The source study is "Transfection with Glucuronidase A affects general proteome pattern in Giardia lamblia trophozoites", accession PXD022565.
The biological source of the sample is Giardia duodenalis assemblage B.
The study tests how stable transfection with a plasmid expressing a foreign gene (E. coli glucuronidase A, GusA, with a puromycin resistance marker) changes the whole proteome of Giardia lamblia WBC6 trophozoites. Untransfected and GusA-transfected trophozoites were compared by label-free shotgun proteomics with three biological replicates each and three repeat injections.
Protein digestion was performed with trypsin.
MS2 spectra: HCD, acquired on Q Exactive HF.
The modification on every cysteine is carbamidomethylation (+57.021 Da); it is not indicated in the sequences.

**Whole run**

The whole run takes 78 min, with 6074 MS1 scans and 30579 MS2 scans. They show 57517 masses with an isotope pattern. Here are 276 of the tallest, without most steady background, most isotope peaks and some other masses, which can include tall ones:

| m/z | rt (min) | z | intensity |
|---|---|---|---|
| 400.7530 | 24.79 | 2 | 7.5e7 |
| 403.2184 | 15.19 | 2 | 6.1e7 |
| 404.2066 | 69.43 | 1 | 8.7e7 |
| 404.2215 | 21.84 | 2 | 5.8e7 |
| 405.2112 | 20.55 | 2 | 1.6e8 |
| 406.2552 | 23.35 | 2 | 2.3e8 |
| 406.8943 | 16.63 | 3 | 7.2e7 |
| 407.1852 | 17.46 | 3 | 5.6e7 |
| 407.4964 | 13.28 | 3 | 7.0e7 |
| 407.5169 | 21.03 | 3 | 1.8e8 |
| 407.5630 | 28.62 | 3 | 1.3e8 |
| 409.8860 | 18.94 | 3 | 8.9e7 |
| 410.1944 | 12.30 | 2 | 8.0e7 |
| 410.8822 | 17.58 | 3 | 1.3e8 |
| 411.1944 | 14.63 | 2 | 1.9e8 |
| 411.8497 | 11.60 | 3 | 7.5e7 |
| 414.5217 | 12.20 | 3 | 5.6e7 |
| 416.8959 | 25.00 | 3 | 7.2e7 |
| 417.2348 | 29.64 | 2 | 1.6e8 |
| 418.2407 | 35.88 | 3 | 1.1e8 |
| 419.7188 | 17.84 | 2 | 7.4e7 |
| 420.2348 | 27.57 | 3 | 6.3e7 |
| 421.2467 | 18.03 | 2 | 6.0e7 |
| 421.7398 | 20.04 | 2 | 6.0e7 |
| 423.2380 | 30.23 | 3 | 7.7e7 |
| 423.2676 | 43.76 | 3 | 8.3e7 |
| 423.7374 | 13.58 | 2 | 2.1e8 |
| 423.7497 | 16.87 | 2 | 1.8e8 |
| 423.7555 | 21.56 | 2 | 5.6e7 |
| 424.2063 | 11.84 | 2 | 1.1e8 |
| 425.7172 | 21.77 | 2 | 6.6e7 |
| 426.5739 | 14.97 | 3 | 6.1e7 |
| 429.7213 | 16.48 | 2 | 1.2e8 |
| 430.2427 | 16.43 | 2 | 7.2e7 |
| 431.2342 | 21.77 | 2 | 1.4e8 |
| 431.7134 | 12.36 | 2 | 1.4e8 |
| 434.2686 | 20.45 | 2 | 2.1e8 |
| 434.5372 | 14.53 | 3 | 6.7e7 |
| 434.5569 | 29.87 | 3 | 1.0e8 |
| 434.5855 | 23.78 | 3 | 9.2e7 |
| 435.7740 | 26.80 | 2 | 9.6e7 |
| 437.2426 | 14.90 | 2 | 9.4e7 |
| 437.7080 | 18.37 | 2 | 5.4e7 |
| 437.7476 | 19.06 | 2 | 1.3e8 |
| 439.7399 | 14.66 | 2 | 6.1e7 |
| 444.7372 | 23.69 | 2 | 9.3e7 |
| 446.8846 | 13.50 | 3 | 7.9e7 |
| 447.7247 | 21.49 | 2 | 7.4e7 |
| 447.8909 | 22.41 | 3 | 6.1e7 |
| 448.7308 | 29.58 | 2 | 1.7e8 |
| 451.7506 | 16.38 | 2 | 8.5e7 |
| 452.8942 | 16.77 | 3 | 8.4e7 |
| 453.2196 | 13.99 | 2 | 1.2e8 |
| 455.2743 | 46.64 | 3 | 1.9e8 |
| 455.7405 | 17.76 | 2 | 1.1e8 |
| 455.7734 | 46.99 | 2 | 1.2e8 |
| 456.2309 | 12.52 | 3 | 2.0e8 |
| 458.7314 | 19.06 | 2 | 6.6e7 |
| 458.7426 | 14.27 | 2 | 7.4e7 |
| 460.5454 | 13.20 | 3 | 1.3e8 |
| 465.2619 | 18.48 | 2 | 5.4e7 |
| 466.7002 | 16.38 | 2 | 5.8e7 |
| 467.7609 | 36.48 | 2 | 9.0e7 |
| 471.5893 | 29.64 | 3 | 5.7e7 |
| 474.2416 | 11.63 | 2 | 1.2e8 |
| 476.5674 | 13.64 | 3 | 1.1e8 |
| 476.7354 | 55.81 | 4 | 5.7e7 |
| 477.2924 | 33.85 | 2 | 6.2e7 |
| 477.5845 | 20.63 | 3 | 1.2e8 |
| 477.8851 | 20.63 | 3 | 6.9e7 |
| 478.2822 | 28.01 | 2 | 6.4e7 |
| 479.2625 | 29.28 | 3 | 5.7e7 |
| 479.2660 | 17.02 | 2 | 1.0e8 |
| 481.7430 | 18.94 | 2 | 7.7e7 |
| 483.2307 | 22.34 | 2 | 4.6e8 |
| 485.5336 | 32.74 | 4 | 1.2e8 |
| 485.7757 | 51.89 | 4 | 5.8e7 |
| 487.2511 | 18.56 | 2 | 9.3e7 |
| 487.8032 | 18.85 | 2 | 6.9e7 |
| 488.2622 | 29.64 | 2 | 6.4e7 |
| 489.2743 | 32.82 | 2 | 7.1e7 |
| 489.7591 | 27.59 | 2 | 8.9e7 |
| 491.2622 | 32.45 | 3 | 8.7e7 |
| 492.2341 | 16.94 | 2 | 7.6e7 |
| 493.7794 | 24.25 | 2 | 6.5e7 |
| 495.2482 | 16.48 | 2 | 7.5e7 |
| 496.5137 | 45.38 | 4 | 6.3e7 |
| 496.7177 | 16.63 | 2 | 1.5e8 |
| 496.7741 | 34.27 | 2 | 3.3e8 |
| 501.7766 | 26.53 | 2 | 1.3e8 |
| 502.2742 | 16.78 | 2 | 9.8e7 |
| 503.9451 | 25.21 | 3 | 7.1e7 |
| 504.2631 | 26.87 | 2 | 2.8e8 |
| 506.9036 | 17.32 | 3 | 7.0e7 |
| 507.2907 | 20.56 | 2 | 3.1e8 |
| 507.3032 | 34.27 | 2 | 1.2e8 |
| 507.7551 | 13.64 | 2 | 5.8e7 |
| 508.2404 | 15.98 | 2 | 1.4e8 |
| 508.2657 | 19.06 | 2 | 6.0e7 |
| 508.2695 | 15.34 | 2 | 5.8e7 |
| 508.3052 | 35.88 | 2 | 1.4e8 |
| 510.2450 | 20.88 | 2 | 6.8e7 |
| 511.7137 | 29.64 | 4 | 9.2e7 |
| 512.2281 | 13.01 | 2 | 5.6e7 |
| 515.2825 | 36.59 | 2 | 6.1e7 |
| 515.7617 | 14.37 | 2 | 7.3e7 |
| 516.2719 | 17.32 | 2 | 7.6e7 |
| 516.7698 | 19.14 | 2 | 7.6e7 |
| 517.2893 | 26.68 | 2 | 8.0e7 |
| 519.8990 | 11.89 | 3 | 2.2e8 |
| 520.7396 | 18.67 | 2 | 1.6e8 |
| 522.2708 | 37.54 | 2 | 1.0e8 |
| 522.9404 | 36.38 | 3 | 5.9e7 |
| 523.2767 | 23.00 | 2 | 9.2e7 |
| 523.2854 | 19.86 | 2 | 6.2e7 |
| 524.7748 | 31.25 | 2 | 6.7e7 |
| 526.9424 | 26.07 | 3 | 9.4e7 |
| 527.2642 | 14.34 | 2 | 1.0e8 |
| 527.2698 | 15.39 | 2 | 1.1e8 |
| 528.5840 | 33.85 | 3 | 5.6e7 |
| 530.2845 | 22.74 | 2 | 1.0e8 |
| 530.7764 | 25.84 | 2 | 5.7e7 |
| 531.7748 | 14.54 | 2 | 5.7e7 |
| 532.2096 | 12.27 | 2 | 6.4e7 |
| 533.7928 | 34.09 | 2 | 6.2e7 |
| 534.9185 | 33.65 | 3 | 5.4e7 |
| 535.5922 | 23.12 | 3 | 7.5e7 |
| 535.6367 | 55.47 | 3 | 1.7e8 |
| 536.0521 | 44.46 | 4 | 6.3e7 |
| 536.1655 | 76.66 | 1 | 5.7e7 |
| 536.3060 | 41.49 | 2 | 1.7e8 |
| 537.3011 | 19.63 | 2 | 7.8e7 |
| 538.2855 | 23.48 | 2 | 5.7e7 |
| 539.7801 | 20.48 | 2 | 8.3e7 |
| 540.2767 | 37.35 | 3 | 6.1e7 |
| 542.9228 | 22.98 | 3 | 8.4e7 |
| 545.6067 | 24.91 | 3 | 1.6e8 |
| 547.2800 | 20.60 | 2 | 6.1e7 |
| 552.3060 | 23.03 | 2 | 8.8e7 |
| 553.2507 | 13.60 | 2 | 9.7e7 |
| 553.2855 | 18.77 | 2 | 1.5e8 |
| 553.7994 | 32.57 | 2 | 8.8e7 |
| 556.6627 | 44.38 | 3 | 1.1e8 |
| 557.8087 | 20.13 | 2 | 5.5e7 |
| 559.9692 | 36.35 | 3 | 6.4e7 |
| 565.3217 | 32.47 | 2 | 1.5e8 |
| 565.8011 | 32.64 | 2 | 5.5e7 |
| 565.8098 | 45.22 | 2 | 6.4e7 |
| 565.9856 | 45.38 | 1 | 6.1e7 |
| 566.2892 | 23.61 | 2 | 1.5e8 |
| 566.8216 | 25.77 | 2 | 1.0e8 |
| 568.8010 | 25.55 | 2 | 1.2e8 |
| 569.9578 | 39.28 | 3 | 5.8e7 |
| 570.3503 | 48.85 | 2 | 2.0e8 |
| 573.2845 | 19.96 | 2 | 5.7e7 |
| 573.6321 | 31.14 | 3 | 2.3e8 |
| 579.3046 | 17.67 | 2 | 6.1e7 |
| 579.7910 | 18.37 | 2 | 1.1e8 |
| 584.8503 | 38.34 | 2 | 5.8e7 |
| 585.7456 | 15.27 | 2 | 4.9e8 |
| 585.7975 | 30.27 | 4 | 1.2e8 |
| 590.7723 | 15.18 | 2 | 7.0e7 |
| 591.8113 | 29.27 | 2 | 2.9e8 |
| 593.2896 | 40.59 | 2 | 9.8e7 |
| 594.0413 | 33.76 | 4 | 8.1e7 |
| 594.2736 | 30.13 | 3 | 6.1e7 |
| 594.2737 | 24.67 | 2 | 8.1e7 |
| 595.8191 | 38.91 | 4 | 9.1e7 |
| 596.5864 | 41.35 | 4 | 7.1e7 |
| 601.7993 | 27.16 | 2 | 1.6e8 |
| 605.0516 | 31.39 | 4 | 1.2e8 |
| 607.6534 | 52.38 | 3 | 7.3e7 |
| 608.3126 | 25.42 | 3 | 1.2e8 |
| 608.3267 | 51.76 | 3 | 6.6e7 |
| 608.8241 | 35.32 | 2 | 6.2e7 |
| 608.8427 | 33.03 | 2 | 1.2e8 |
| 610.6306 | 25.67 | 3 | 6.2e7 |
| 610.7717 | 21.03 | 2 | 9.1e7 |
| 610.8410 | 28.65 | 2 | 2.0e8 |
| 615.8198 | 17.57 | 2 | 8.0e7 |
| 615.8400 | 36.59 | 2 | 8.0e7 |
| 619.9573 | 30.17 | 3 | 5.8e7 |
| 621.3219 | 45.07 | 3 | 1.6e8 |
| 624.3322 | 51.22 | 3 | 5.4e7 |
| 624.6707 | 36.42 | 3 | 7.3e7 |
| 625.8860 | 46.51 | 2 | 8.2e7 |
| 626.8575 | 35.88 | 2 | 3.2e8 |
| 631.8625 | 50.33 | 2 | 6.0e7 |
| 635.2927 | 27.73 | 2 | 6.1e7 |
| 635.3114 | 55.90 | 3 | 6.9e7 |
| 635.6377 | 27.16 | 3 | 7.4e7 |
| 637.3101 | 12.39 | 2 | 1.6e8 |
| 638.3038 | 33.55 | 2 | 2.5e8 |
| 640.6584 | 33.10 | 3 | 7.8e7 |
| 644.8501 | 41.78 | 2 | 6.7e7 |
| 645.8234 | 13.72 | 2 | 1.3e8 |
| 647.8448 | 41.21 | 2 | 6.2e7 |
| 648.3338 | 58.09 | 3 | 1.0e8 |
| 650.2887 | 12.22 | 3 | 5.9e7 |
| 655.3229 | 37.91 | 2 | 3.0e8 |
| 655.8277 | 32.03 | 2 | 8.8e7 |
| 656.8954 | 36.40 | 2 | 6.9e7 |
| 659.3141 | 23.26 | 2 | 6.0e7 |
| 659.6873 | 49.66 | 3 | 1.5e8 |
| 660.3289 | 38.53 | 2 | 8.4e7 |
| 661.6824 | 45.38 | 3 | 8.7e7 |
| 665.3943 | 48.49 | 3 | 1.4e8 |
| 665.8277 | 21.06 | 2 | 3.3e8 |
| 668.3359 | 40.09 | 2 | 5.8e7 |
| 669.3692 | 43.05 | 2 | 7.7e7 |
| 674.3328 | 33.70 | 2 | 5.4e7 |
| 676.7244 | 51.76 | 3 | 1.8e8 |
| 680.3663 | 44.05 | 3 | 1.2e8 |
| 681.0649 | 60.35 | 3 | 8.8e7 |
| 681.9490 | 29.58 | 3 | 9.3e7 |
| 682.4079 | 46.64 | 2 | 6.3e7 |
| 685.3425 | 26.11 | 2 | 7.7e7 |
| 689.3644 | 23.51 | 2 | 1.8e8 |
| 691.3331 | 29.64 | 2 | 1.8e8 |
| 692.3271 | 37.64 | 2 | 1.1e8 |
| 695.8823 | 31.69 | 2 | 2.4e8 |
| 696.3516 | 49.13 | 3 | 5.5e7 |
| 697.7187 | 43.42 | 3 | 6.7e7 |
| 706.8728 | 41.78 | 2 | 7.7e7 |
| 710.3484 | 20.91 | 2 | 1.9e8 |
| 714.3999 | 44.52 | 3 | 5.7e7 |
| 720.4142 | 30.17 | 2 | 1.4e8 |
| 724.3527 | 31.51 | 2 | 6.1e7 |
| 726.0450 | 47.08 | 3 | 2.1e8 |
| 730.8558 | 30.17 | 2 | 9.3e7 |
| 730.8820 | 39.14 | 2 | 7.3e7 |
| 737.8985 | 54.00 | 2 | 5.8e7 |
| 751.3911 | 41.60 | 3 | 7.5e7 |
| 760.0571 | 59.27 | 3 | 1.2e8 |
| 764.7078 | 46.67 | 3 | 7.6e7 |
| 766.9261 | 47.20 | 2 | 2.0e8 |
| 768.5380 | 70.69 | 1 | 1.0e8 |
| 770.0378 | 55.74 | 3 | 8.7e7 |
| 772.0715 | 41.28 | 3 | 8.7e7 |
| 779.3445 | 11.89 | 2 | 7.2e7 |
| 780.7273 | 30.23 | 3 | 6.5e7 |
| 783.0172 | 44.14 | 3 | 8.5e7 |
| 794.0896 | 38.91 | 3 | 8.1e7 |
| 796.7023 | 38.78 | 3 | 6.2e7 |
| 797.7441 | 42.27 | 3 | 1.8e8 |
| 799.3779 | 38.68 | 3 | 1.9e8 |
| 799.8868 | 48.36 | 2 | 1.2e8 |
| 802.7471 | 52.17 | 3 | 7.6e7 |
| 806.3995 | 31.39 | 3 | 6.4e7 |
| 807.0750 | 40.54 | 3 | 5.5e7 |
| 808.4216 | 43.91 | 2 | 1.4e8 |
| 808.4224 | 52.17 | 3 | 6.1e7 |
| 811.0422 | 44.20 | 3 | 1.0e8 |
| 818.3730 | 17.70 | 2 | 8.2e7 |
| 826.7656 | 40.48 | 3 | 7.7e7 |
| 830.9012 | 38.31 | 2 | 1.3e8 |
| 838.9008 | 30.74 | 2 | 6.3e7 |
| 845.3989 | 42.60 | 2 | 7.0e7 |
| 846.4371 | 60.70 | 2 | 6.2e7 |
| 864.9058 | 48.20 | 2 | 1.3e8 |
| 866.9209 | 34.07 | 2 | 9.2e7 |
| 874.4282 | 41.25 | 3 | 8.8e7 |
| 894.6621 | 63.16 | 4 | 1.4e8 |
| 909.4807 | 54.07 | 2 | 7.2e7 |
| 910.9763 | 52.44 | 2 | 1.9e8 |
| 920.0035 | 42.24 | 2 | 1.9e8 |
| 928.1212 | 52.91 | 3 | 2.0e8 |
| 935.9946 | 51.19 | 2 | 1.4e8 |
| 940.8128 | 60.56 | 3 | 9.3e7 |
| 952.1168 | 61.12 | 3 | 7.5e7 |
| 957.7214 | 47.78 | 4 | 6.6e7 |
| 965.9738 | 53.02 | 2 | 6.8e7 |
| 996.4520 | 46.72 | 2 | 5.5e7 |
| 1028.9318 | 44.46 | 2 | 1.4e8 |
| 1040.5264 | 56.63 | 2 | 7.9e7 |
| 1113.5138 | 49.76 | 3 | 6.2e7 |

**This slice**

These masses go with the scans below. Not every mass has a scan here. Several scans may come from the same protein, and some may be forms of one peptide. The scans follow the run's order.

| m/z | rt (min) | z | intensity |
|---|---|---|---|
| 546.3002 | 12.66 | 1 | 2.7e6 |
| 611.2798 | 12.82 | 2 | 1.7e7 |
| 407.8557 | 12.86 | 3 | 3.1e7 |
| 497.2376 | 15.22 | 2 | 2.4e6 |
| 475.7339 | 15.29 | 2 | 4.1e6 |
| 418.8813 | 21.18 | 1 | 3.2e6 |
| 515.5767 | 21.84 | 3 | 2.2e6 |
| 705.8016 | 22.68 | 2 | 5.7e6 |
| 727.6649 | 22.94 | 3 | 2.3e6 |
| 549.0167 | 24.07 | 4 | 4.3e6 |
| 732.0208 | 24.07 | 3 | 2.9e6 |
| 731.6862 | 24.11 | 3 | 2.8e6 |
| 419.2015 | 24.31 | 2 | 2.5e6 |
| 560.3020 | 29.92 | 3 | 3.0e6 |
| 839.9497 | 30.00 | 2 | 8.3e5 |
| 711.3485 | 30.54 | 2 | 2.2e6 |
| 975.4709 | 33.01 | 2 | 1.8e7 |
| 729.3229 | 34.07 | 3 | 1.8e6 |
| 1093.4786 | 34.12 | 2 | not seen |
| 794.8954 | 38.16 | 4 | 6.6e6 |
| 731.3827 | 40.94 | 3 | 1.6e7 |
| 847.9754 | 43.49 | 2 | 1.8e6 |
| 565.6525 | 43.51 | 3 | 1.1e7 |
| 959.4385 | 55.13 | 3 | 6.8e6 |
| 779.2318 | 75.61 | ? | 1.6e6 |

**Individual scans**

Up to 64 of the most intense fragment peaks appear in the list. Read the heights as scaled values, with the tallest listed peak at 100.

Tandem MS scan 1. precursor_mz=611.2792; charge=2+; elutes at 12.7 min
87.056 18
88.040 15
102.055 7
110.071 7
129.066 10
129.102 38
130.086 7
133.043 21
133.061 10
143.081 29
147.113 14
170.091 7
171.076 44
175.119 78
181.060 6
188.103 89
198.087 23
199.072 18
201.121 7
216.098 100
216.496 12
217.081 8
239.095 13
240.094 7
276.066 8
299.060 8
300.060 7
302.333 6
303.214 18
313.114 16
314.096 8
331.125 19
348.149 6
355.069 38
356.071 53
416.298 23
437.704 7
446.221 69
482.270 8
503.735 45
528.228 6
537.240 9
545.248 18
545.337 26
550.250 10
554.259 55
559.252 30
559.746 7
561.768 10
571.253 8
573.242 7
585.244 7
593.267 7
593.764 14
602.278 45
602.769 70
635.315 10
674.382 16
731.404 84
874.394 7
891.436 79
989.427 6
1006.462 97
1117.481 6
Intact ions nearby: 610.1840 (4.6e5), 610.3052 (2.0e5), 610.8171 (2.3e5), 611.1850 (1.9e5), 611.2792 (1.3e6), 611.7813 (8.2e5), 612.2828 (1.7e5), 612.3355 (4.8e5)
Peak assignments:
175.119,y1
303.214,y2
416.298,y3
545.337,y4
674.382,y5
731.404,y6
891.436,y7
446.221,y7++
1006.462,y8
503.735,y8++
554.259,y9++
216.098,b2
331.125,b3
437.704,y7-NH3++
989.427,y8-NH3
545.248,y9-H2O++
198.087,b2-H2O
199.072,b2-NH3
313.114,b3-H2O
314.096,b3-NH3
87.056,a1
188.103,a2
602.278,precursor-H2O++
602.769,precursor-NH3++
217.081,int. TD
276.066,int. DC
88.040,imm D
102.055,imm E
133.043,imm C(cam)
Top hit: NTDCGEELKR (prob. 0.99)

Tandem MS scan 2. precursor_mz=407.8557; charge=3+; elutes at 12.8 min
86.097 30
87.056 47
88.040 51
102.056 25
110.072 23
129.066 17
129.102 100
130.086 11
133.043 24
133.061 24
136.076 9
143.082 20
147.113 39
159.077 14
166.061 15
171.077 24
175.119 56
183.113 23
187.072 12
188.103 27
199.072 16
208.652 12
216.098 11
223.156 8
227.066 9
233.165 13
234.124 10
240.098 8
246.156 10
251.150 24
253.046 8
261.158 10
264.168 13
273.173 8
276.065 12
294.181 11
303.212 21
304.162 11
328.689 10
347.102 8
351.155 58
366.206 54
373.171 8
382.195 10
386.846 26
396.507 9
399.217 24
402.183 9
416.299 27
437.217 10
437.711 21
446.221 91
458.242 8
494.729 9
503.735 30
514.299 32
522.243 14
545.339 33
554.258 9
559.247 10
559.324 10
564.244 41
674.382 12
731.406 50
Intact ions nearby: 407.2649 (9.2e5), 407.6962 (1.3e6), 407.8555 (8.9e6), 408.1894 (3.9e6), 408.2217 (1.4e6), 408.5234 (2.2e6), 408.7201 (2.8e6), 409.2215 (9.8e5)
Same neutral mass as scan 1, at another charge and at about the same time. The peaks in common include that scan's y2, y3, y4, y5, y6, y7++, y8++ and y9++.
Peak assignments:
175.119,y1
303.212,y2
416.299,y3
208.652,y3++
545.339,y4
273.173,y4++
674.382,y5
731.406,y6
366.206,y6++
446.221,y7++
503.735,y8++
554.258,y9++
216.098,b2
264.168,y4-H2O++
328.689,y5-H2O++
437.217,y7-H2O++
437.711,y7-NH3++
494.729,y8-H2O++
199.072,b2-NH3
87.056,a1
188.103,a2
402.183,precursor-NH3+++
159.077,int. GE-CO
187.072,int. GE
276.065,int. DC
347.102,int. CGE
86.097,imm L/I
88.040,imm D
102.056,imm E
133.043,imm C(cam)
Top hit: NTDCGEELKR (prob. 0.99)

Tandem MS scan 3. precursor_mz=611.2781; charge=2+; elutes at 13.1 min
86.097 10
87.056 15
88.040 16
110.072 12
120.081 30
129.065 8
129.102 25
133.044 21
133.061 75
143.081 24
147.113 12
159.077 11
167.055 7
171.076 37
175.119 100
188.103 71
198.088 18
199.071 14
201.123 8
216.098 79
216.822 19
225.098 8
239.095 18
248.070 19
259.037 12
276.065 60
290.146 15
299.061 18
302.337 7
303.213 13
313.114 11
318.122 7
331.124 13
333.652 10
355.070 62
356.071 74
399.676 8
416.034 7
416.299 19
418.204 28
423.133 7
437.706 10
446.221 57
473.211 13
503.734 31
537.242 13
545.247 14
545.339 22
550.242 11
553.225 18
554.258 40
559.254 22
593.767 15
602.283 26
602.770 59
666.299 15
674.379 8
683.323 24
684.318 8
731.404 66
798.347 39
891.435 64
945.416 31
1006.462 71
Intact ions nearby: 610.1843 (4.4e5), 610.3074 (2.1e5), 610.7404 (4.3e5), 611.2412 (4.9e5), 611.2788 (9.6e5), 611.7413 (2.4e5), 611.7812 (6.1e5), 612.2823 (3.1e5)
The same precursor as scan 1 and at about the same time. The peaks in common include scan 1's y4, y5, y6, y7, y7++, y8, y8++ and y9++.
Peak assignments:
175.119,y1
303.213,y2
416.299,y3
545.339,y4
674.379,y5
731.404,y6
891.435,y7
446.221,y7++
1006.462,y8
503.734,y8++
554.258,y9++
216.098,b2
331.124,b3
437.706,y7-NH3++
198.088,b2-H2O
199.071,b2-NH3
313.114,b3-H2O
87.056,a1
188.103,a2
602.770,precursor-NH3++
248.070,int. DC-CO
276.065,int. DC
86.097,imm L/I
88.040,imm D
133.044,imm C(cam)
Top hit: NTDCGEELKR (prob. 0.99)

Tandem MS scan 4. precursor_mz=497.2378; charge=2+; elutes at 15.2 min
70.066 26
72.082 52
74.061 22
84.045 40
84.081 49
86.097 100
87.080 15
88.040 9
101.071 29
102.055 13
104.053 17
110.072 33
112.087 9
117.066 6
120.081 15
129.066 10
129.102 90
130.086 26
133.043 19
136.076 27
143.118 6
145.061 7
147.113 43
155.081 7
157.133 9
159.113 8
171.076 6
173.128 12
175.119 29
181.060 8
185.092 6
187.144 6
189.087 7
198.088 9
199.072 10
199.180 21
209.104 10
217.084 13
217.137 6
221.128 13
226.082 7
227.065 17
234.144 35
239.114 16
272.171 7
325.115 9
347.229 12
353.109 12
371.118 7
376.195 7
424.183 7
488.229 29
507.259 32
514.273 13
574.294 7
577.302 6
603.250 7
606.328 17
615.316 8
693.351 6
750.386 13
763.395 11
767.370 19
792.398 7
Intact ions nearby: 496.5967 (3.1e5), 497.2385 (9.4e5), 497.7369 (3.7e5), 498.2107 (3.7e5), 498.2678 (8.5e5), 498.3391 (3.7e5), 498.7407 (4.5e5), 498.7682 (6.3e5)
Peak assignments:
147.113,y1
234.144,y2
347.229,y3
507.259,y4
606.328,y5
750.386,y7
129.102,y1-H2O
130.086,y1-NH3
226.082,b2-H2O
227.065,b2-NH3
371.118,b4-NH3
101.071,a1
488.229,precursor-H2O++
72.082,imm V
84.045,imm Q-NH3
84.081,imm K-NH3
86.097,imm L/I
88.040,imm D
133.043,imm C(cam)
Top hit: QDGSVCLSK (prob. 0.99)

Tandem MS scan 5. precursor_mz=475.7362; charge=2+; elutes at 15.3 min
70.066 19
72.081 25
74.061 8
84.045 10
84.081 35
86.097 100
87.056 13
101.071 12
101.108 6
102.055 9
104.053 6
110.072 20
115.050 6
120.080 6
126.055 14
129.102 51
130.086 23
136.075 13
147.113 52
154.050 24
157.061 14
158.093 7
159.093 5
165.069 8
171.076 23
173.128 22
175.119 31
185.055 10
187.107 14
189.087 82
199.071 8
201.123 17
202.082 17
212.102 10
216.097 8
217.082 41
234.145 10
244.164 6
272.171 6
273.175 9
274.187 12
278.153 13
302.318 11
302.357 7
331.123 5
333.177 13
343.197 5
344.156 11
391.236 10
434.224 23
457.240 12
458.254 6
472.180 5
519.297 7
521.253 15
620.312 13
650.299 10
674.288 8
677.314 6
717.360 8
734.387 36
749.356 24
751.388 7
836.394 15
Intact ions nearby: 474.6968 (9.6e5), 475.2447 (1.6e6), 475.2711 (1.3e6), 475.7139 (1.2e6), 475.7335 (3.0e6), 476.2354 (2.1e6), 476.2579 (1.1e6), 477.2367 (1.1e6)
Peak assignments:
147.113,y1
278.153,y2
391.236,y3
519.297,y4
734.387,y6
217.082,b2
331.123,b3
129.102,y1-H2O
130.086,y1-NH3
717.360,y6-NH3
199.071,b2-H2O
189.087,a2
343.197,int. TQL
344.156,int. NTQ
457.240,int. NTQL
74.061,imm T
84.045,imm E-H2O
84.081,imm K-NH3
86.097,imm L/I
87.056,imm N
101.071,imm Q
101.108,imm K
102.055,imm E
104.053,imm M
Top hit: SENTQLMK (prob. 0.99)

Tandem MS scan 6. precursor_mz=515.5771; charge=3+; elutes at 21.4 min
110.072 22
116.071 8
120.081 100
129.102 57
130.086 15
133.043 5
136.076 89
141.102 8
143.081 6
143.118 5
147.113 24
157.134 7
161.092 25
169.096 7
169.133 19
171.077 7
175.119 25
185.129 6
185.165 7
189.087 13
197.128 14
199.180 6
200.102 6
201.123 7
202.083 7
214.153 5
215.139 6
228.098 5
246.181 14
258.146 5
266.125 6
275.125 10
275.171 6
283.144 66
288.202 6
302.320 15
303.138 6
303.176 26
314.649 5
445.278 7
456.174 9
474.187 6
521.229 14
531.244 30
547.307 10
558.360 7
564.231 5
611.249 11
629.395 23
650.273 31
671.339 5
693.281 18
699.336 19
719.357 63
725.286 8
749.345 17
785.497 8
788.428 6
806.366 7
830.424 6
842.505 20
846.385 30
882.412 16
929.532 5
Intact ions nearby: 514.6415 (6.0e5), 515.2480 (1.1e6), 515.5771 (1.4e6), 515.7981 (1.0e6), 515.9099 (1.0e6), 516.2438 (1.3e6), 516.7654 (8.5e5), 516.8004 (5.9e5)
Peak assignments:
175.119,y1
521.229,y3
650.273,y4
749.345,y5
846.385,y6
275.125,b2
531.244,b5
266.125,b5++
314.649,b6++
699.336,b7
671.339,a7
110.072,imm H
133.043,imm C(cam)
Top hit: HHQGAPAPVEWCR (prob. 0.99)
Likely co-fragmented peptide: TSGGVALAVQK/2 at m/z 515.80, with y1 147.113, b2 189.087, y2 275.171, y4 445.278, y5 558.360, y6 629.395, y9 842.505

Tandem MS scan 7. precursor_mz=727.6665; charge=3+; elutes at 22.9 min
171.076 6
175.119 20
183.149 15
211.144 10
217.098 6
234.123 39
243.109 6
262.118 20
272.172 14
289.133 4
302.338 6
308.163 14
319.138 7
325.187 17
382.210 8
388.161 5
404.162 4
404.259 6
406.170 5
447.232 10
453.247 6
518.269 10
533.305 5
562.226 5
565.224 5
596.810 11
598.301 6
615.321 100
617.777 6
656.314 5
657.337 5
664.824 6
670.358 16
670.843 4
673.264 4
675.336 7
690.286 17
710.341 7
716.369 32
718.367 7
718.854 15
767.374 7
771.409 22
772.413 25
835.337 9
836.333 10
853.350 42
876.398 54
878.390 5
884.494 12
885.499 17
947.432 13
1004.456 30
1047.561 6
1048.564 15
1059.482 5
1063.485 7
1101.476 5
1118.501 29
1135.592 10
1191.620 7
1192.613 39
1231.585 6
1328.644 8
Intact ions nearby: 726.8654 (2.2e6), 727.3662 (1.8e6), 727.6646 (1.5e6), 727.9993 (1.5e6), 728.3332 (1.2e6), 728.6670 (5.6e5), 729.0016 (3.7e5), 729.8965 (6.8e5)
Peak assignments:
175.119,y1
447.232,y4
518.269,y5
615.321,y6
308.163,y6++
716.369,y7
876.398,y8
947.432,y9
1004.456,y10
1118.501,y11
1231.585,y12
1328.644,y13
664.824,y13++
289.133,b2
404.162,b3
562.226,b5
690.286,b6
853.350,b7
1063.485,b9
617.777,b11++
598.301,y6-NH3
1101.476,y11-NH3
656.314,y13-NH3++
673.264,b6-NH3
835.337,b7-H2O
836.333,b7-NH3
183.149,int. PL-CO
211.144,int. PL
243.109,int. NGA
325.187,int. PLN
382.210,int. PLNG
453.247,int. PLNGA
Top hit: CKDSAQYPLNGACTPASNAR (prob. 0.99)
Likely co-fragmented peptide: NFGSYITHETKR/2 at m/z 726.86, with b2 262.118, b3 319.138, y3 404.259, b4 406.170, y4 533.305, y5 670.358, y6 771.409, y7 884.494, y8 1047.561, y10 1191.620

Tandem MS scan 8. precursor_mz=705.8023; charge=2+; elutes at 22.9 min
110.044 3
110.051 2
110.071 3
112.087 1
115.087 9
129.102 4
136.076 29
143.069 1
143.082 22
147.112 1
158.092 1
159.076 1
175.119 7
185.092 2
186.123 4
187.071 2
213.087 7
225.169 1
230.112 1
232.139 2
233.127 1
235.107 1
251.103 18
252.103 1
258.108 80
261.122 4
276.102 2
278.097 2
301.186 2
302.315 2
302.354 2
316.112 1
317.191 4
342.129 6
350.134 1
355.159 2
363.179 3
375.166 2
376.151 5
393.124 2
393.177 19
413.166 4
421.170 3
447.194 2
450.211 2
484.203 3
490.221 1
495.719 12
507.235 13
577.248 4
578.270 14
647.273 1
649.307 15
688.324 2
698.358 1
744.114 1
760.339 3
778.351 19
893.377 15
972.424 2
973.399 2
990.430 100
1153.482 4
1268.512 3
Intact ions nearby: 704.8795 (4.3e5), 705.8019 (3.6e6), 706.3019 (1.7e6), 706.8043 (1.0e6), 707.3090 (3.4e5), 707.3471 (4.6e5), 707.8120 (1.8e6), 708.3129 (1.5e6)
Peak assignments:
175.119,y1
232.139,y2
363.179,y3
450.211,y4
507.235,y5
578.270,y6
649.307,y7
778.351,y8
893.377,y9
447.194,y9++
990.430,y10
495.719,y10++
1153.482,y11
577.248,y11++
1268.512,y12
143.082,b2
258.108,b3
421.170,b4
158.092,y1-NH3
760.339,y8-H2O
972.424,y10-H2O
973.399,y10-NH3
115.087,a2
230.112,a3
393.177,a4
159.076,int. AD-CO
185.092,int. PD-CO
187.071,int. AD
213.087,int. PD
233.127,int. YP-CO
261.122,int. YP
276.102,int. GSM
316.112,int. DEA
342.129,int. PDE
350.134,int. ADY
376.151,int. DYP
413.166,int. PDEA
484.203,int. PDEAA
112.087,imm R-NH3
136.076,imm Y
Top hit: AADYPDEAAGSMGR (prob. 0.99)

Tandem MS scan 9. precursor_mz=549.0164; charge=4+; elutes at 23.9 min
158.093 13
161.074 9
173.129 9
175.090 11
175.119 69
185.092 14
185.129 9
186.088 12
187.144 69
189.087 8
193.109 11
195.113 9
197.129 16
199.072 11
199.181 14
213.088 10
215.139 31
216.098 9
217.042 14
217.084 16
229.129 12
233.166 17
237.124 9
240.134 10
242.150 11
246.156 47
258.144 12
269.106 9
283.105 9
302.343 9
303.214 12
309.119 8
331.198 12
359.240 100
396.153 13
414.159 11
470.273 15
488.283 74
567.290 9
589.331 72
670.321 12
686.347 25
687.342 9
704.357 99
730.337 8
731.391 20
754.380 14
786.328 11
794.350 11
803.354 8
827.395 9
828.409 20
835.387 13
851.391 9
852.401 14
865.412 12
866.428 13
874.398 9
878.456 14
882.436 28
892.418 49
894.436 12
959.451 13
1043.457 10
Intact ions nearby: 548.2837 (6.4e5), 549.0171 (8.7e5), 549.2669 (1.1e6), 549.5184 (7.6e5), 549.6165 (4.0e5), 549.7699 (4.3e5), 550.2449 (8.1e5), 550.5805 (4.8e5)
Peak assignments:
175.119,y1
246.156,y2
359.240,y3
488.283,y4
589.331,y5
704.357,y6
892.418,y8
567.290,y10++
803.354,b7
158.093,y1-NH3
229.129,y2-NH3
470.273,y4-H2O
686.347,y6-H2O
213.088,b2-NH3
414.159,b4-NH3
670.321,b6-H2O
786.328,b7-NH3
1043.457,b9-NH3
794.350,b14-NH3++
185.129,int. LA
186.088,int. QG
189.087,int. SE-CO
199.072,int. SE-H2O
216.098,int. TN
217.084,int. SE
240.134,int. EK-H2O
242.150,int. IQ
258.144,int. EK
Top hit: QTNSEKDKEIQGMDTELAR (prob. 0.99)

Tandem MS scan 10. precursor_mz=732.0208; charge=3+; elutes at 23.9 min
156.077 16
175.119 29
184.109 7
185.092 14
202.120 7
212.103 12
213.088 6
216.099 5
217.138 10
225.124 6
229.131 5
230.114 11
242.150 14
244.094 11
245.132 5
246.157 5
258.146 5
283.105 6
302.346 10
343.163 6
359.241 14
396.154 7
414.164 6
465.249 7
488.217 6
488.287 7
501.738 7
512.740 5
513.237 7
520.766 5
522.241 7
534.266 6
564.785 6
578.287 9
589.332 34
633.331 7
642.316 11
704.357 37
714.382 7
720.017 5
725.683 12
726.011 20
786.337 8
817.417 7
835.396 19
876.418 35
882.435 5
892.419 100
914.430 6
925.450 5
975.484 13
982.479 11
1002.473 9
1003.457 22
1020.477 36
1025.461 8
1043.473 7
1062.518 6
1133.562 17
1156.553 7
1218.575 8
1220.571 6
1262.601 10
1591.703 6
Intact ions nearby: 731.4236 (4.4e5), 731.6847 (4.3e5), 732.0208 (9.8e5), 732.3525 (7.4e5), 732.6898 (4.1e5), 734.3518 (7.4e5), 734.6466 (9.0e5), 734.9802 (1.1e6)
Peak assignments:
175.119,y1
246.157,y2
359.241,y3
488.287,y4
589.332,y5
704.357,y6
835.396,y7
892.419,y8
1020.477,y9
1133.562,y10
1262.601,y11
817.417,y14++
925.450,y16++
982.479,y17++
230.114,b2
229.131,y2-NH3
1002.473,y9-H2O
1003.457,y9-NH3
501.738,y9-H2O++
212.103,b2-H2O
213.088,b2-NH3
414.164,b4-NH3
786.337,b7-NH3
914.430,b8-NH3
1043.473,b9-NH3
522.241,b9-NH3++
1156.553,b10-NH3
578.287,b10-H2O++
642.316,b11-H2O++
202.120,a2
725.683,precursor-H2O+++
726.011,precursor-NH3+++
216.099,int. TN
242.150,int. IQ
258.146,int. EK
Top hit: QTNSEKDKEIQGMDTELAR selected as M+1 (prob. 0.99)

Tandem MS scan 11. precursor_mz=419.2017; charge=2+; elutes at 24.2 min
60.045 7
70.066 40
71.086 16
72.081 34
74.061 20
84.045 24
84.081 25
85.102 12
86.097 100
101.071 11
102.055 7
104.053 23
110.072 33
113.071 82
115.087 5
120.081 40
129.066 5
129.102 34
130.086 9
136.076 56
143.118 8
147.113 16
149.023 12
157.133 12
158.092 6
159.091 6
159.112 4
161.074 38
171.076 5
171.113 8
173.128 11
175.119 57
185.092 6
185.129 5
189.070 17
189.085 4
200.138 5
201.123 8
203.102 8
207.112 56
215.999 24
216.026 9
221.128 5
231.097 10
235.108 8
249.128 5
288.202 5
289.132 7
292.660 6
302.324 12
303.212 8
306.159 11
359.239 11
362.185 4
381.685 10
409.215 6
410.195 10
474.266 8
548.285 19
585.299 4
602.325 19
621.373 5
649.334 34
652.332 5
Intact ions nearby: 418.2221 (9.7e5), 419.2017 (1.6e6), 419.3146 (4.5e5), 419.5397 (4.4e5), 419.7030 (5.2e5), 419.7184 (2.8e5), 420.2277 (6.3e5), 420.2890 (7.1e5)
Peak assignments:
175.119,y1
306.159,y2
548.285,y4
649.334,y5
189.070,b2
158.092,y1-NH3
289.132,y2-NH3
381.685,y6-H2O++
161.074,a2
410.195,precursor-H2O++
74.061,imm T
84.045,imm E-H2O
86.097,imm L/I
102.055,imm E
104.053,imm M
Top hit: GMTELMR (prob. 0.95)

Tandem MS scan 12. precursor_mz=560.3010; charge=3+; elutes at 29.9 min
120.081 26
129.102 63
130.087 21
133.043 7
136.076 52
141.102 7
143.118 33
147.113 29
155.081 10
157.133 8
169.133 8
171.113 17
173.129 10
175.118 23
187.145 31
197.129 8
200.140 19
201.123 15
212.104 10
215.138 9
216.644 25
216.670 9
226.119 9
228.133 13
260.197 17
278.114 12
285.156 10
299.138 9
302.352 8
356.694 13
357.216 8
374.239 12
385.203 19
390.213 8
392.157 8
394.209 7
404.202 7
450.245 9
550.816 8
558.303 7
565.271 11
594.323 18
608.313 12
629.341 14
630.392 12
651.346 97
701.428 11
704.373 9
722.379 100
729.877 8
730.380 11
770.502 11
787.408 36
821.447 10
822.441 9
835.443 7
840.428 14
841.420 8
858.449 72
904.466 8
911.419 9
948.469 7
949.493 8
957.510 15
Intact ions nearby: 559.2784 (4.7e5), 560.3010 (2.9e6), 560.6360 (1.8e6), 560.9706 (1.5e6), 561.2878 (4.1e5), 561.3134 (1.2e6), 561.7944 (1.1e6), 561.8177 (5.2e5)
Peak assignments:
147.113,y1
260.197,y2
374.239,y3
594.323,y5
651.346,y6
722.379,y7
821.447,y8
949.493,y10
390.213,b3
558.303,b5
629.341,b6
730.380,b7
787.408,b8
394.209,b8++
858.449,b9
957.510,b10
129.102,y1-H2O
130.087,y1-NH3
357.216,y3-NH3
356.694,b7-H2O++
385.203,b8-H2O++
840.428,b9-H2O
841.420,b9-NH3
143.118,int. AV-CO
171.113,int. AV
200.140,int. NL-CO
212.104,int. NP
228.133,int. NL
278.114,int. YN
285.156,int. VAGG
392.157,int. GGYN
120.081,imm F
136.076,imm Y
Top hit: KFNPAATGAVAGGYNLK (prob. 0.99)

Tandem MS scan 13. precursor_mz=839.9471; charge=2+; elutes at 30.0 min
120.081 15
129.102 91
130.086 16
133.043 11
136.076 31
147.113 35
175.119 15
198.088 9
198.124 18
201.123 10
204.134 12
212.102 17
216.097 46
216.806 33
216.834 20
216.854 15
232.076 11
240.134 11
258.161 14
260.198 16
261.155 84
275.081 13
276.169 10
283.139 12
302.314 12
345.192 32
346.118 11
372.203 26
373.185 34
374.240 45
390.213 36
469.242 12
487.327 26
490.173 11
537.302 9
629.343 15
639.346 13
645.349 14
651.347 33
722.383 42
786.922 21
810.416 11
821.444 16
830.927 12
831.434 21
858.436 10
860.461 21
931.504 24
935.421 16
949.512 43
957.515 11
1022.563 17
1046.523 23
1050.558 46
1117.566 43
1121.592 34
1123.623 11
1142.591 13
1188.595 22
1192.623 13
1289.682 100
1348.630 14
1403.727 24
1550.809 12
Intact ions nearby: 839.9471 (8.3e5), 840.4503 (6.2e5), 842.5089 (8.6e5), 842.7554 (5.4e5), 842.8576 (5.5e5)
The same neutral mass as scan 12, in a different charge state and at about the same time. The peaks in common include scan 12's b10, y1, y2, y3, y6, y7, y8 and y10.
Peak assignments:
147.113,y1
260.198,y2
374.240,y3
537.302,y4
651.347,y6
722.383,y7
821.444,y8
949.512,y10
1050.558,y11
1121.592,y12
1192.623,y13
1289.682,y14
645.349,y14++
1403.727,y15
1550.809,y16
276.169,b2
390.213,b3
629.343,b6
858.436,b9
957.515,b10
1142.591,b13
129.102,y1-H2O
130.086,y1-NH3
258.161,b2-H2O
372.203,b3-H2O
373.185,b3-NH3
831.434,precursor-NH3++
212.102,int. NP
240.134,int. PAA
283.139,int. NPA
469.242,int. PAATGA
120.081,imm F
136.076,imm Y
Top hit: KFNPAATGAVAGGYNLK (prob. 0.99)

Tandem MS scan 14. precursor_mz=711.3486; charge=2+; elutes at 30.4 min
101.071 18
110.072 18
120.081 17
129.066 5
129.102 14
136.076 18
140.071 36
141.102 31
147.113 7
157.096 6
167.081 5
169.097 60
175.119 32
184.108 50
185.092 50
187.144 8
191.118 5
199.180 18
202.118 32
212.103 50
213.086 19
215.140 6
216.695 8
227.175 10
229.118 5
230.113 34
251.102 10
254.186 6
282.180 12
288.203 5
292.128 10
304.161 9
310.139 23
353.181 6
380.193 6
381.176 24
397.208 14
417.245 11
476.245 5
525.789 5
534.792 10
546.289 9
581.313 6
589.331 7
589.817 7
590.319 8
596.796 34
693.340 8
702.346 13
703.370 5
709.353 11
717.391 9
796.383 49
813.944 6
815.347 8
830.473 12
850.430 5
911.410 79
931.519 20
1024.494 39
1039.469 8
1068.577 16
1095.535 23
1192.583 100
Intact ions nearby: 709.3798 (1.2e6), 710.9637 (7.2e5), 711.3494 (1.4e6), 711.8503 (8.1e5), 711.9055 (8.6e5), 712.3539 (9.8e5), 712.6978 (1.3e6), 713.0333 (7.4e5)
Peak assignments:
175.119,y1
304.161,y2
417.245,y3
546.289,y4
709.353,y5
796.383,y6
911.410,y7
1024.494,y8
1095.535,y9
1192.583,y10
596.796,y10++
230.113,b2
212.103,b2-H2O
213.086,b2-NH3
310.139,b3-NH3
380.193,b4-H2O
381.176,b4-NH3
101.071,a1
202.118,a2
702.346,precursor-H2O++
141.102,int. PA-CO
169.097,int. PA
229.118,int. ID
251.102,int. SY
282.180,int. PAI
397.208,int. PAID
136.076,imm Y
Top hit: QTPAIDSYEIER (prob. 0.99)
Likely co-fragmented peptide: LLQHTLQLATER/2 at m/z 711.90, with b2 227.175, y4 476.245, y5 589.331, y6 717.391, y7 830.473, y8 931.519, y9 1068.577

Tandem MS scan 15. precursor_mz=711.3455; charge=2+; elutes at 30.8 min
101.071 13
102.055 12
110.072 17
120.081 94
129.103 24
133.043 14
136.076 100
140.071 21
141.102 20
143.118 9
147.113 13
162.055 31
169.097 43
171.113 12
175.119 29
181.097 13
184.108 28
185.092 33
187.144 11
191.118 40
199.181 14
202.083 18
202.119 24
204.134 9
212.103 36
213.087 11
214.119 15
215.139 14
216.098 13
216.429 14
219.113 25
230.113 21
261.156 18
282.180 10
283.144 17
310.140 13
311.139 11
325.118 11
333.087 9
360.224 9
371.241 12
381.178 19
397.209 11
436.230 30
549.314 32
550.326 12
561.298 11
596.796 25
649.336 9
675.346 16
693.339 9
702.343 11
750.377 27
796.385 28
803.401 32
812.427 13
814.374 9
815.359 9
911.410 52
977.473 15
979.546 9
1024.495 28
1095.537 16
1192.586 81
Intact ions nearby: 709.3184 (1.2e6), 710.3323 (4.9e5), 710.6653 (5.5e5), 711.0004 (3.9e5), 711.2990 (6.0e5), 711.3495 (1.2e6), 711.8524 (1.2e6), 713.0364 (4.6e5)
The same precursor as scan 14 and at about the same time. The peaks in common include that scan's b2, y1, y6, y7, y8, y9, y10 and y10++.
Peak assignments:
175.119,y1
796.385,y6
911.410,y7
1024.495,y8
1095.537,y9
1192.586,y10
596.796,y10++
230.113,b2
212.103,b2-H2O
213.087,b2-NH3
310.140,b3-NH3
381.178,b4-NH3
101.071,a1
202.119,a2
702.343,precursor-H2O++
282.180,int. PAI
397.209,int. PAID
102.055,imm E
136.076,imm Y
Top hit: QTPAIDSYEIER (prob. 0.99)

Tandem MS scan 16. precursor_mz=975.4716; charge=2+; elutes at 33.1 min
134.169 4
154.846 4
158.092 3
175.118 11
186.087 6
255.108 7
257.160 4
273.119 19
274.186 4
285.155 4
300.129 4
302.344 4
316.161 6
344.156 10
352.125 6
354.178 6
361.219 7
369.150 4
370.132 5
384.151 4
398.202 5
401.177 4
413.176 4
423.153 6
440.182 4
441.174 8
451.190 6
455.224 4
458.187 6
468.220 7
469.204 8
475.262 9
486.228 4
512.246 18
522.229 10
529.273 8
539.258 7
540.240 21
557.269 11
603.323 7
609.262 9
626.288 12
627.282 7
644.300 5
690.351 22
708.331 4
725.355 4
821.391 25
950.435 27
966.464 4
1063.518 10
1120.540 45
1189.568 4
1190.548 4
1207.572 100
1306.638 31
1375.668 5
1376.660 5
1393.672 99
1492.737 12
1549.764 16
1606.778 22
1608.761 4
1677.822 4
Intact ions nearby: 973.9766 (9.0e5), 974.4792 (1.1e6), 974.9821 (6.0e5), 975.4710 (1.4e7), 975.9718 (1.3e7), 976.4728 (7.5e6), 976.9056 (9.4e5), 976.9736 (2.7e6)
Peak assignments:
175.118,y1
274.186,y2
361.219,y3
475.262,y4
603.323,y5
690.351,y6
821.391,y7
950.435,y8
1063.518,y9
1120.540,y10
1207.572,y11
1306.638,y12
1393.672,y13
1492.737,y14
1549.764,y15
1606.778,y16
1677.822,y17
273.119,b3
344.156,b4
401.177,b5
557.269,b7
644.300,b8
158.092,y1-NH3
257.160,y2-NH3
1189.568,y11-H2O
1190.548,y11-NH3
1375.668,y13-H2O
255.108,b3-H2O
384.151,b5-NH3
441.174,b6-NH3
539.258,b7-H2O
540.240,b7-NH3
626.288,b8-H2O
725.355,b9-H2O
316.161,a4
529.273,a7
966.464,precursor-H2O++
186.087,int. NA
285.155,int. AGGV
300.129,int. NAGG
1376.660,y13-H2O M+1
Top hit: ASNAGGVSVSGLEMSQNSVR (prob. 0.99)

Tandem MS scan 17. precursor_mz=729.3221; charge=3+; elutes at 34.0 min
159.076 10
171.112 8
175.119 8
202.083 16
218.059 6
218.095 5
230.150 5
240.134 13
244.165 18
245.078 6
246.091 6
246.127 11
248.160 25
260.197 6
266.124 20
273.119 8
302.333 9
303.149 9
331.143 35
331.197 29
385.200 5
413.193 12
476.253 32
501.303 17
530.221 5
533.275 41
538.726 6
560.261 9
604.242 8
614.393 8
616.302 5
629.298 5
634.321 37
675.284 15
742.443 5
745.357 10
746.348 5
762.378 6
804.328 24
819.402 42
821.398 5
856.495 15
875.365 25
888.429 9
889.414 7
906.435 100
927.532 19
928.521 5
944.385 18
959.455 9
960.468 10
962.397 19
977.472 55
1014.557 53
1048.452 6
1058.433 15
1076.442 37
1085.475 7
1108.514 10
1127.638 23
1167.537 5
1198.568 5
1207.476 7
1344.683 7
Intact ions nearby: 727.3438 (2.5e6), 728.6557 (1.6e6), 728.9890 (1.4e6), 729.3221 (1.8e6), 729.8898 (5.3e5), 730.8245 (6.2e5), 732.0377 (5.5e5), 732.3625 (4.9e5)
Peak assignments:
248.160,y2
476.253,y4
533.275,y5
634.321,y6
762.378,y7
819.402,y8
906.435,y9
977.472,y10
1108.514,y11
266.124,b3
413.193,b4
560.261,b5
675.284,b6
804.328,b7
875.365,b8
962.397,b9
1076.442,b10
538.726,b10++
1207.476,b11
604.242,b11++
230.150,y2-H2O
745.357,y7-NH3
888.429,y9-H2O
889.414,y9-NH3
959.455,y10-H2O
1048.452,y20-NH3++
944.385,b9-H2O
1058.433,b10-H2O
385.200,a4
159.076,int. AS
202.083,int. SN
218.095,int. NM-CO
245.078,int. DE
246.091,int. NM
273.119,int. ASN
Top hit: AGHFFDEASNMASGQTGPMTK selected as M+2 (prob. 0.99)

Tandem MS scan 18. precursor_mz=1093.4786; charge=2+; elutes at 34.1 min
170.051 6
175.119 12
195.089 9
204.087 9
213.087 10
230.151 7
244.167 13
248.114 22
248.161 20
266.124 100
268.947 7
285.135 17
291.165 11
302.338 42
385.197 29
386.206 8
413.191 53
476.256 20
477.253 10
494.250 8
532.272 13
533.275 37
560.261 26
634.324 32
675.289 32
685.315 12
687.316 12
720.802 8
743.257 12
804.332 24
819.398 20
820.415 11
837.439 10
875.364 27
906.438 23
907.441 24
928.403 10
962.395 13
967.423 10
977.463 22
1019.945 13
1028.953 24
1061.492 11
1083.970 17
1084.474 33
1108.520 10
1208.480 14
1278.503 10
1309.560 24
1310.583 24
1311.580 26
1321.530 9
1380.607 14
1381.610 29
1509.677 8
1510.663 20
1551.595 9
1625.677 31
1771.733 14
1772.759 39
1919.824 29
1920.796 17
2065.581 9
Peak assignments:
248.161,y2
476.256,y4
533.275,y5
634.324,y6
819.398,y8
906.438,y9
977.463,y10
1108.520,y11
1310.583,y13
1381.610,y14
1510.663,y15
1625.677,y16
1772.759,y17
1919.824,y18
1028.953,y19++
266.124,b3
413.191,b4
560.261,b5
675.289,b6
804.332,b7
875.364,b8
962.395,b9
1208.480,b11
1551.595,b15
230.151,y2-H2O
1019.945,y19-H2O++
248.114,b3-H2O
385.197,a4
1083.970,precursor-H2O++
1084.474,precursor-NH3++
195.089,int. GH
285.135,int. HF
907.441,y9 M+1
1311.580,y13 M+1
Top hit: AGHFFDEASN(+0.98)MASGQTGPMTK selected as M+1 (prob. 0.85)

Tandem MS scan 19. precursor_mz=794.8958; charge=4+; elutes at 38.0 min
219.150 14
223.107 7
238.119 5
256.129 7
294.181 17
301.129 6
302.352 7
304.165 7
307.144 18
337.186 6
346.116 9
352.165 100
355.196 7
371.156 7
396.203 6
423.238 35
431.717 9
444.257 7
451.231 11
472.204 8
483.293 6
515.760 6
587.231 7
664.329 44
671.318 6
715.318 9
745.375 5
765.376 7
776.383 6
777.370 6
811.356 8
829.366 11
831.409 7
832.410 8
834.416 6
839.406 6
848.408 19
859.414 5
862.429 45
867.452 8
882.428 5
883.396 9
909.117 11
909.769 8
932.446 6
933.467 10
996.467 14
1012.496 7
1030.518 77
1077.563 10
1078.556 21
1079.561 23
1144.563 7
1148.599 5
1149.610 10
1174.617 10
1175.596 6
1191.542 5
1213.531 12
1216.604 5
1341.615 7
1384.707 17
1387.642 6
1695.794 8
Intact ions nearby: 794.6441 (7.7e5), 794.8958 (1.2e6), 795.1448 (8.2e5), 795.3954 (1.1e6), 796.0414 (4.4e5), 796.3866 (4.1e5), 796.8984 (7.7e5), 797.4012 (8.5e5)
Peak assignments:
294.181,y2
664.329,y6
765.376,y7
862.429,y8
431.717,y8++
933.467,y9
1030.518,y10
515.760,y10++
1384.707,y14
909.117,y27+++
352.165,b3
451.231,b4
423.238,a4
238.119,int. PAS-H2O
256.129,int. PAS
304.165,int. GFV
337.186,int. EKP-H2O
355.196,int. EKP
371.156,int. PASD
472.204,int. PASTD
587.231,int. PASTDD
Top hit: FGFVPASTDDKNPTGEKPASVPAPTPASDFK selected as M+1 (prob. 0.85)

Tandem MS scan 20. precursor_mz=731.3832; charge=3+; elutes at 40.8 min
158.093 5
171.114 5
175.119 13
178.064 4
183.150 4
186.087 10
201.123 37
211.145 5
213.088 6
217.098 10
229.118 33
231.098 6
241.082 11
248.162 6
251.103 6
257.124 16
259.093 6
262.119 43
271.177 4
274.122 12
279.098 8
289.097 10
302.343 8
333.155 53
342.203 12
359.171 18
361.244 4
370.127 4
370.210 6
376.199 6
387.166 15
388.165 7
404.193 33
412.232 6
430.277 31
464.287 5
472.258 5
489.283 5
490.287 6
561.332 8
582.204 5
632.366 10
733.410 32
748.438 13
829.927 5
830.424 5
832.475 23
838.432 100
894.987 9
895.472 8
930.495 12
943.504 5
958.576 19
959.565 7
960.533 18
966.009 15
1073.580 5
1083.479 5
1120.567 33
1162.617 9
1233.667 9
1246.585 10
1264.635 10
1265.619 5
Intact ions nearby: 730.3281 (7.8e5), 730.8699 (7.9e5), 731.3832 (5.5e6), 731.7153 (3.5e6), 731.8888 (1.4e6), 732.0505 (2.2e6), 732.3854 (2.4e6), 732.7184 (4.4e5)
Peak assignments:
175.119,y1
430.277,y4
1264.635,y12
838.432,y16++
930.495,y18++
966.009,y19++
262.119,b2
333.155,b3
404.193,b4
158.093,y1-NH3
271.177,y2-NH3
830.424,y8-H2O
829.927,y16-NH3++
387.166,b4-NH3
376.199,a4
183.150,int. IP-CO
186.087,int. NA
211.145,int. IP
257.124,int. NAA
370.210,int. NAAI
412.232,int. PGTR
Top hit: FNAAIPGTRPYGVMTADAALR (prob. 0.90)

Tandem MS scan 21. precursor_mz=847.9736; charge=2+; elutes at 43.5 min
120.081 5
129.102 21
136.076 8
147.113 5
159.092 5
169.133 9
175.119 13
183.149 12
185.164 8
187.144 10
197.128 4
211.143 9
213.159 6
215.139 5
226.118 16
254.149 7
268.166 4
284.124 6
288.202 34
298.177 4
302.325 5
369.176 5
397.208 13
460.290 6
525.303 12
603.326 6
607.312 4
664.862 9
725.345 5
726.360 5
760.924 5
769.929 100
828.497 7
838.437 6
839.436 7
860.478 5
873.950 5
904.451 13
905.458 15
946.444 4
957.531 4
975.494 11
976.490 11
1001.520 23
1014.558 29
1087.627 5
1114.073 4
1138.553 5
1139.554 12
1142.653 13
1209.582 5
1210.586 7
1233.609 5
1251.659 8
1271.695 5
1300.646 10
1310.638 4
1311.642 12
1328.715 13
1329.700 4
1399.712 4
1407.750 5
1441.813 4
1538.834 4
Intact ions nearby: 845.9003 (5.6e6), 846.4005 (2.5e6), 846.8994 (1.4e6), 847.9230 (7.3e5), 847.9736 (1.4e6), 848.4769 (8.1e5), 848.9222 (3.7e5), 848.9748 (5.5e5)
Peak assignments:
175.119,y1
288.202,y2
828.497,y7
957.531,y8
1014.558,y9
1142.653,y10
1271.695,y11
1328.715,y12
664.862,y12++
1441.813,y13
769.929,y14++
254.149,b3
1407.750,b14
760.924,b15++
129.102,a2
169.133,int. VP-CO
183.149,int. PL-CO
197.128,int. VP
211.143,int. PL
268.166,int. PLG
397.208,int. PLGE
525.303,int. PLGEK
Top hit: GVPLGEKGEALLQDLR (prob. 0.99)

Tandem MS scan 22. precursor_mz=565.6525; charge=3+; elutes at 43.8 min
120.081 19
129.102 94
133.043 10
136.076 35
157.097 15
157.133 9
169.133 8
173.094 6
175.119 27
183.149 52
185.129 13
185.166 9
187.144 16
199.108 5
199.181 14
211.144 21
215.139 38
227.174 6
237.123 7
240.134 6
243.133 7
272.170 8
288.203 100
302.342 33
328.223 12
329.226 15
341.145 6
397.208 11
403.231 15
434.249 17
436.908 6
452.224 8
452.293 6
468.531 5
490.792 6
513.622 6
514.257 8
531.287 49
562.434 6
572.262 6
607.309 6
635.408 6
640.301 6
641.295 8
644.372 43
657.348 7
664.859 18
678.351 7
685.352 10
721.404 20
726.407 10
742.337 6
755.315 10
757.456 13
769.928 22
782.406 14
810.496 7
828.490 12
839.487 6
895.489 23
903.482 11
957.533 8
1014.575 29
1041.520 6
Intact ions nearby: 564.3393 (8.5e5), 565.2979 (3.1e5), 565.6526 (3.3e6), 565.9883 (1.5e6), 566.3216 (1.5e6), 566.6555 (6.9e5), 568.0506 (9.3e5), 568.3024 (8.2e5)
Same neutral mass as scan 21, in a different charge state and at about the same time. The peaks in common include that scan's y1, y2, y7, y8, y12++ and y14++.
Peak assignments:
175.119,y1
288.203,y2
403.231,y3
531.287,y4
644.372,y5
757.456,y6
828.490,y7
957.533,y8
664.859,y12++
721.404,y13++
769.928,y14++
513.622,y14+++
157.097,b2
514.257,y4-NH3
129.102,a2
157.133,int. AL-CO
183.149,int. PL-CO
185.129,int. AL
199.181,int. LL-CO
211.144,int. PL
227.174,int. LL
397.208,int. PLGE
Top hit: GVPLGEKGEALLQDLR (prob. 0.99)

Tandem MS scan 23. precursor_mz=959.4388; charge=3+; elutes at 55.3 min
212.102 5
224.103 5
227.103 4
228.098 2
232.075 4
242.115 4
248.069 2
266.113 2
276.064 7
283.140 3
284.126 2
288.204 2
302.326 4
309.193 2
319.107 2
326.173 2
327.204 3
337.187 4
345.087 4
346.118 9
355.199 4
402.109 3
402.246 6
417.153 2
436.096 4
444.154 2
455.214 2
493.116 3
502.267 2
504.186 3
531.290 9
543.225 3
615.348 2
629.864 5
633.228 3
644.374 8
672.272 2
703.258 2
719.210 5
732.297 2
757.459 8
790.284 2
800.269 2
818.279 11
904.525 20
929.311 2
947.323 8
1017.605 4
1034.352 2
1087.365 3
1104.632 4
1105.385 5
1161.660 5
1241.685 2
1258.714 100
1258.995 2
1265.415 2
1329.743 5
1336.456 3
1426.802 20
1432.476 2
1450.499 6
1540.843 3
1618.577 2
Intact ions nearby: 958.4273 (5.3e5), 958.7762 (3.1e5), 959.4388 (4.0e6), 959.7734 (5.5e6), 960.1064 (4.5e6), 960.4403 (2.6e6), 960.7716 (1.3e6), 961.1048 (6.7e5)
Peak assignments:
288.204,y2
402.246,y3
531.290,y4
644.374,y5
757.459,y6
904.525,y7
1017.605,y8
1104.632,y9
1161.660,y10
1258.714,y11
629.864,y11++
1329.743,y12
1426.802,y13
1540.843,y14
276.064,b2
436.096,b3
493.116,b4
719.210,b6
818.279,b7
947.323,b8
1034.352,b9
1105.385,b10
1265.415,b11
1336.456,b12
1450.499,b13
1618.577,b15
1241.685,y11-NH3
800.269,b7-H2O
929.311,b8-H2O
1432.476,b13-H2O
248.069,a2
790.284,a7
212.102,int. NP
224.103,int. PGS-H2O
227.103,int. PE
232.075,int. AC
242.115,int. PGS
266.113,int. GPE-H2O
283.140,int. ANP
284.126,int. GPE
319.107,int. SAC
346.118,int. CAN
355.199,int. PGSI
417.153,int. ACAN
444.154,int. CGPE
455.214,int. PEVE
502.267,int. PGSIF
615.348,int. PGSIFL
Top hit: DCCGPEVESACANPAPGSIFLLENLR (prob. 0.99)

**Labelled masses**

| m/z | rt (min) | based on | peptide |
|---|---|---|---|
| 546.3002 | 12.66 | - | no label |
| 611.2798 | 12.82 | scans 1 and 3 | NTDCGEELKR |
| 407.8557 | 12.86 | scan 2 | NTDCGEELKR |
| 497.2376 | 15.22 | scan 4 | QDGSVCLSK |
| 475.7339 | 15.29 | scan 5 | SENTQLMK |
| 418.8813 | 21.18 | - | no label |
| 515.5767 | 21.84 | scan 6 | HHQGAPAPVEWCR |
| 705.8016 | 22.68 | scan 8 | AADYPDEAAGSMGR |
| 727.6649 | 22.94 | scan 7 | CKDSAQYPLNGACTPASNAR |
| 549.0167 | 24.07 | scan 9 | QTNSEKDKEIQGMDTELAR |
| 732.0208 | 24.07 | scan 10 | QTNSEKDKEIQGMDTELAR selected as M+1 |
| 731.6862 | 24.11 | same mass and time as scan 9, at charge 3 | QTNSEKDKEIQGMDTELAR |
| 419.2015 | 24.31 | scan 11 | GMTELMR |
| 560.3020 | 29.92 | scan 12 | KFNPAATGAVAGGYNLK |
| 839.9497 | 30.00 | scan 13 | KFNPAATGAVAGGYNLK |
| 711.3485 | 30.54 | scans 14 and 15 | QTPAIDSYEIER |
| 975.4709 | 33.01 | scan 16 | ASNAGGVSVSGLEMSQNSVR |
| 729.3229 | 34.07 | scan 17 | AGHFFDEASNMASGQTGPMTK selected as M+2 |
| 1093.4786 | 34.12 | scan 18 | AGHFFDEASN(+0.98)MASGQTGPMTK selected as M+1 |
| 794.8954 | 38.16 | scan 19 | FGFVPASTDDKNPTGEKPASVPAPTPASDFK selected as M+1 |
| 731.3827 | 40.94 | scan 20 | FNAAIPGTRPYGVMTADAALR |
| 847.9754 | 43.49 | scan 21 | GVPLGEKGEALLQDLR |
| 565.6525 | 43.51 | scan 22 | GVPLGEKGEALLQDLR |
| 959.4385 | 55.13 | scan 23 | DCCGPEVESACANPAPGSIFLLENLR |
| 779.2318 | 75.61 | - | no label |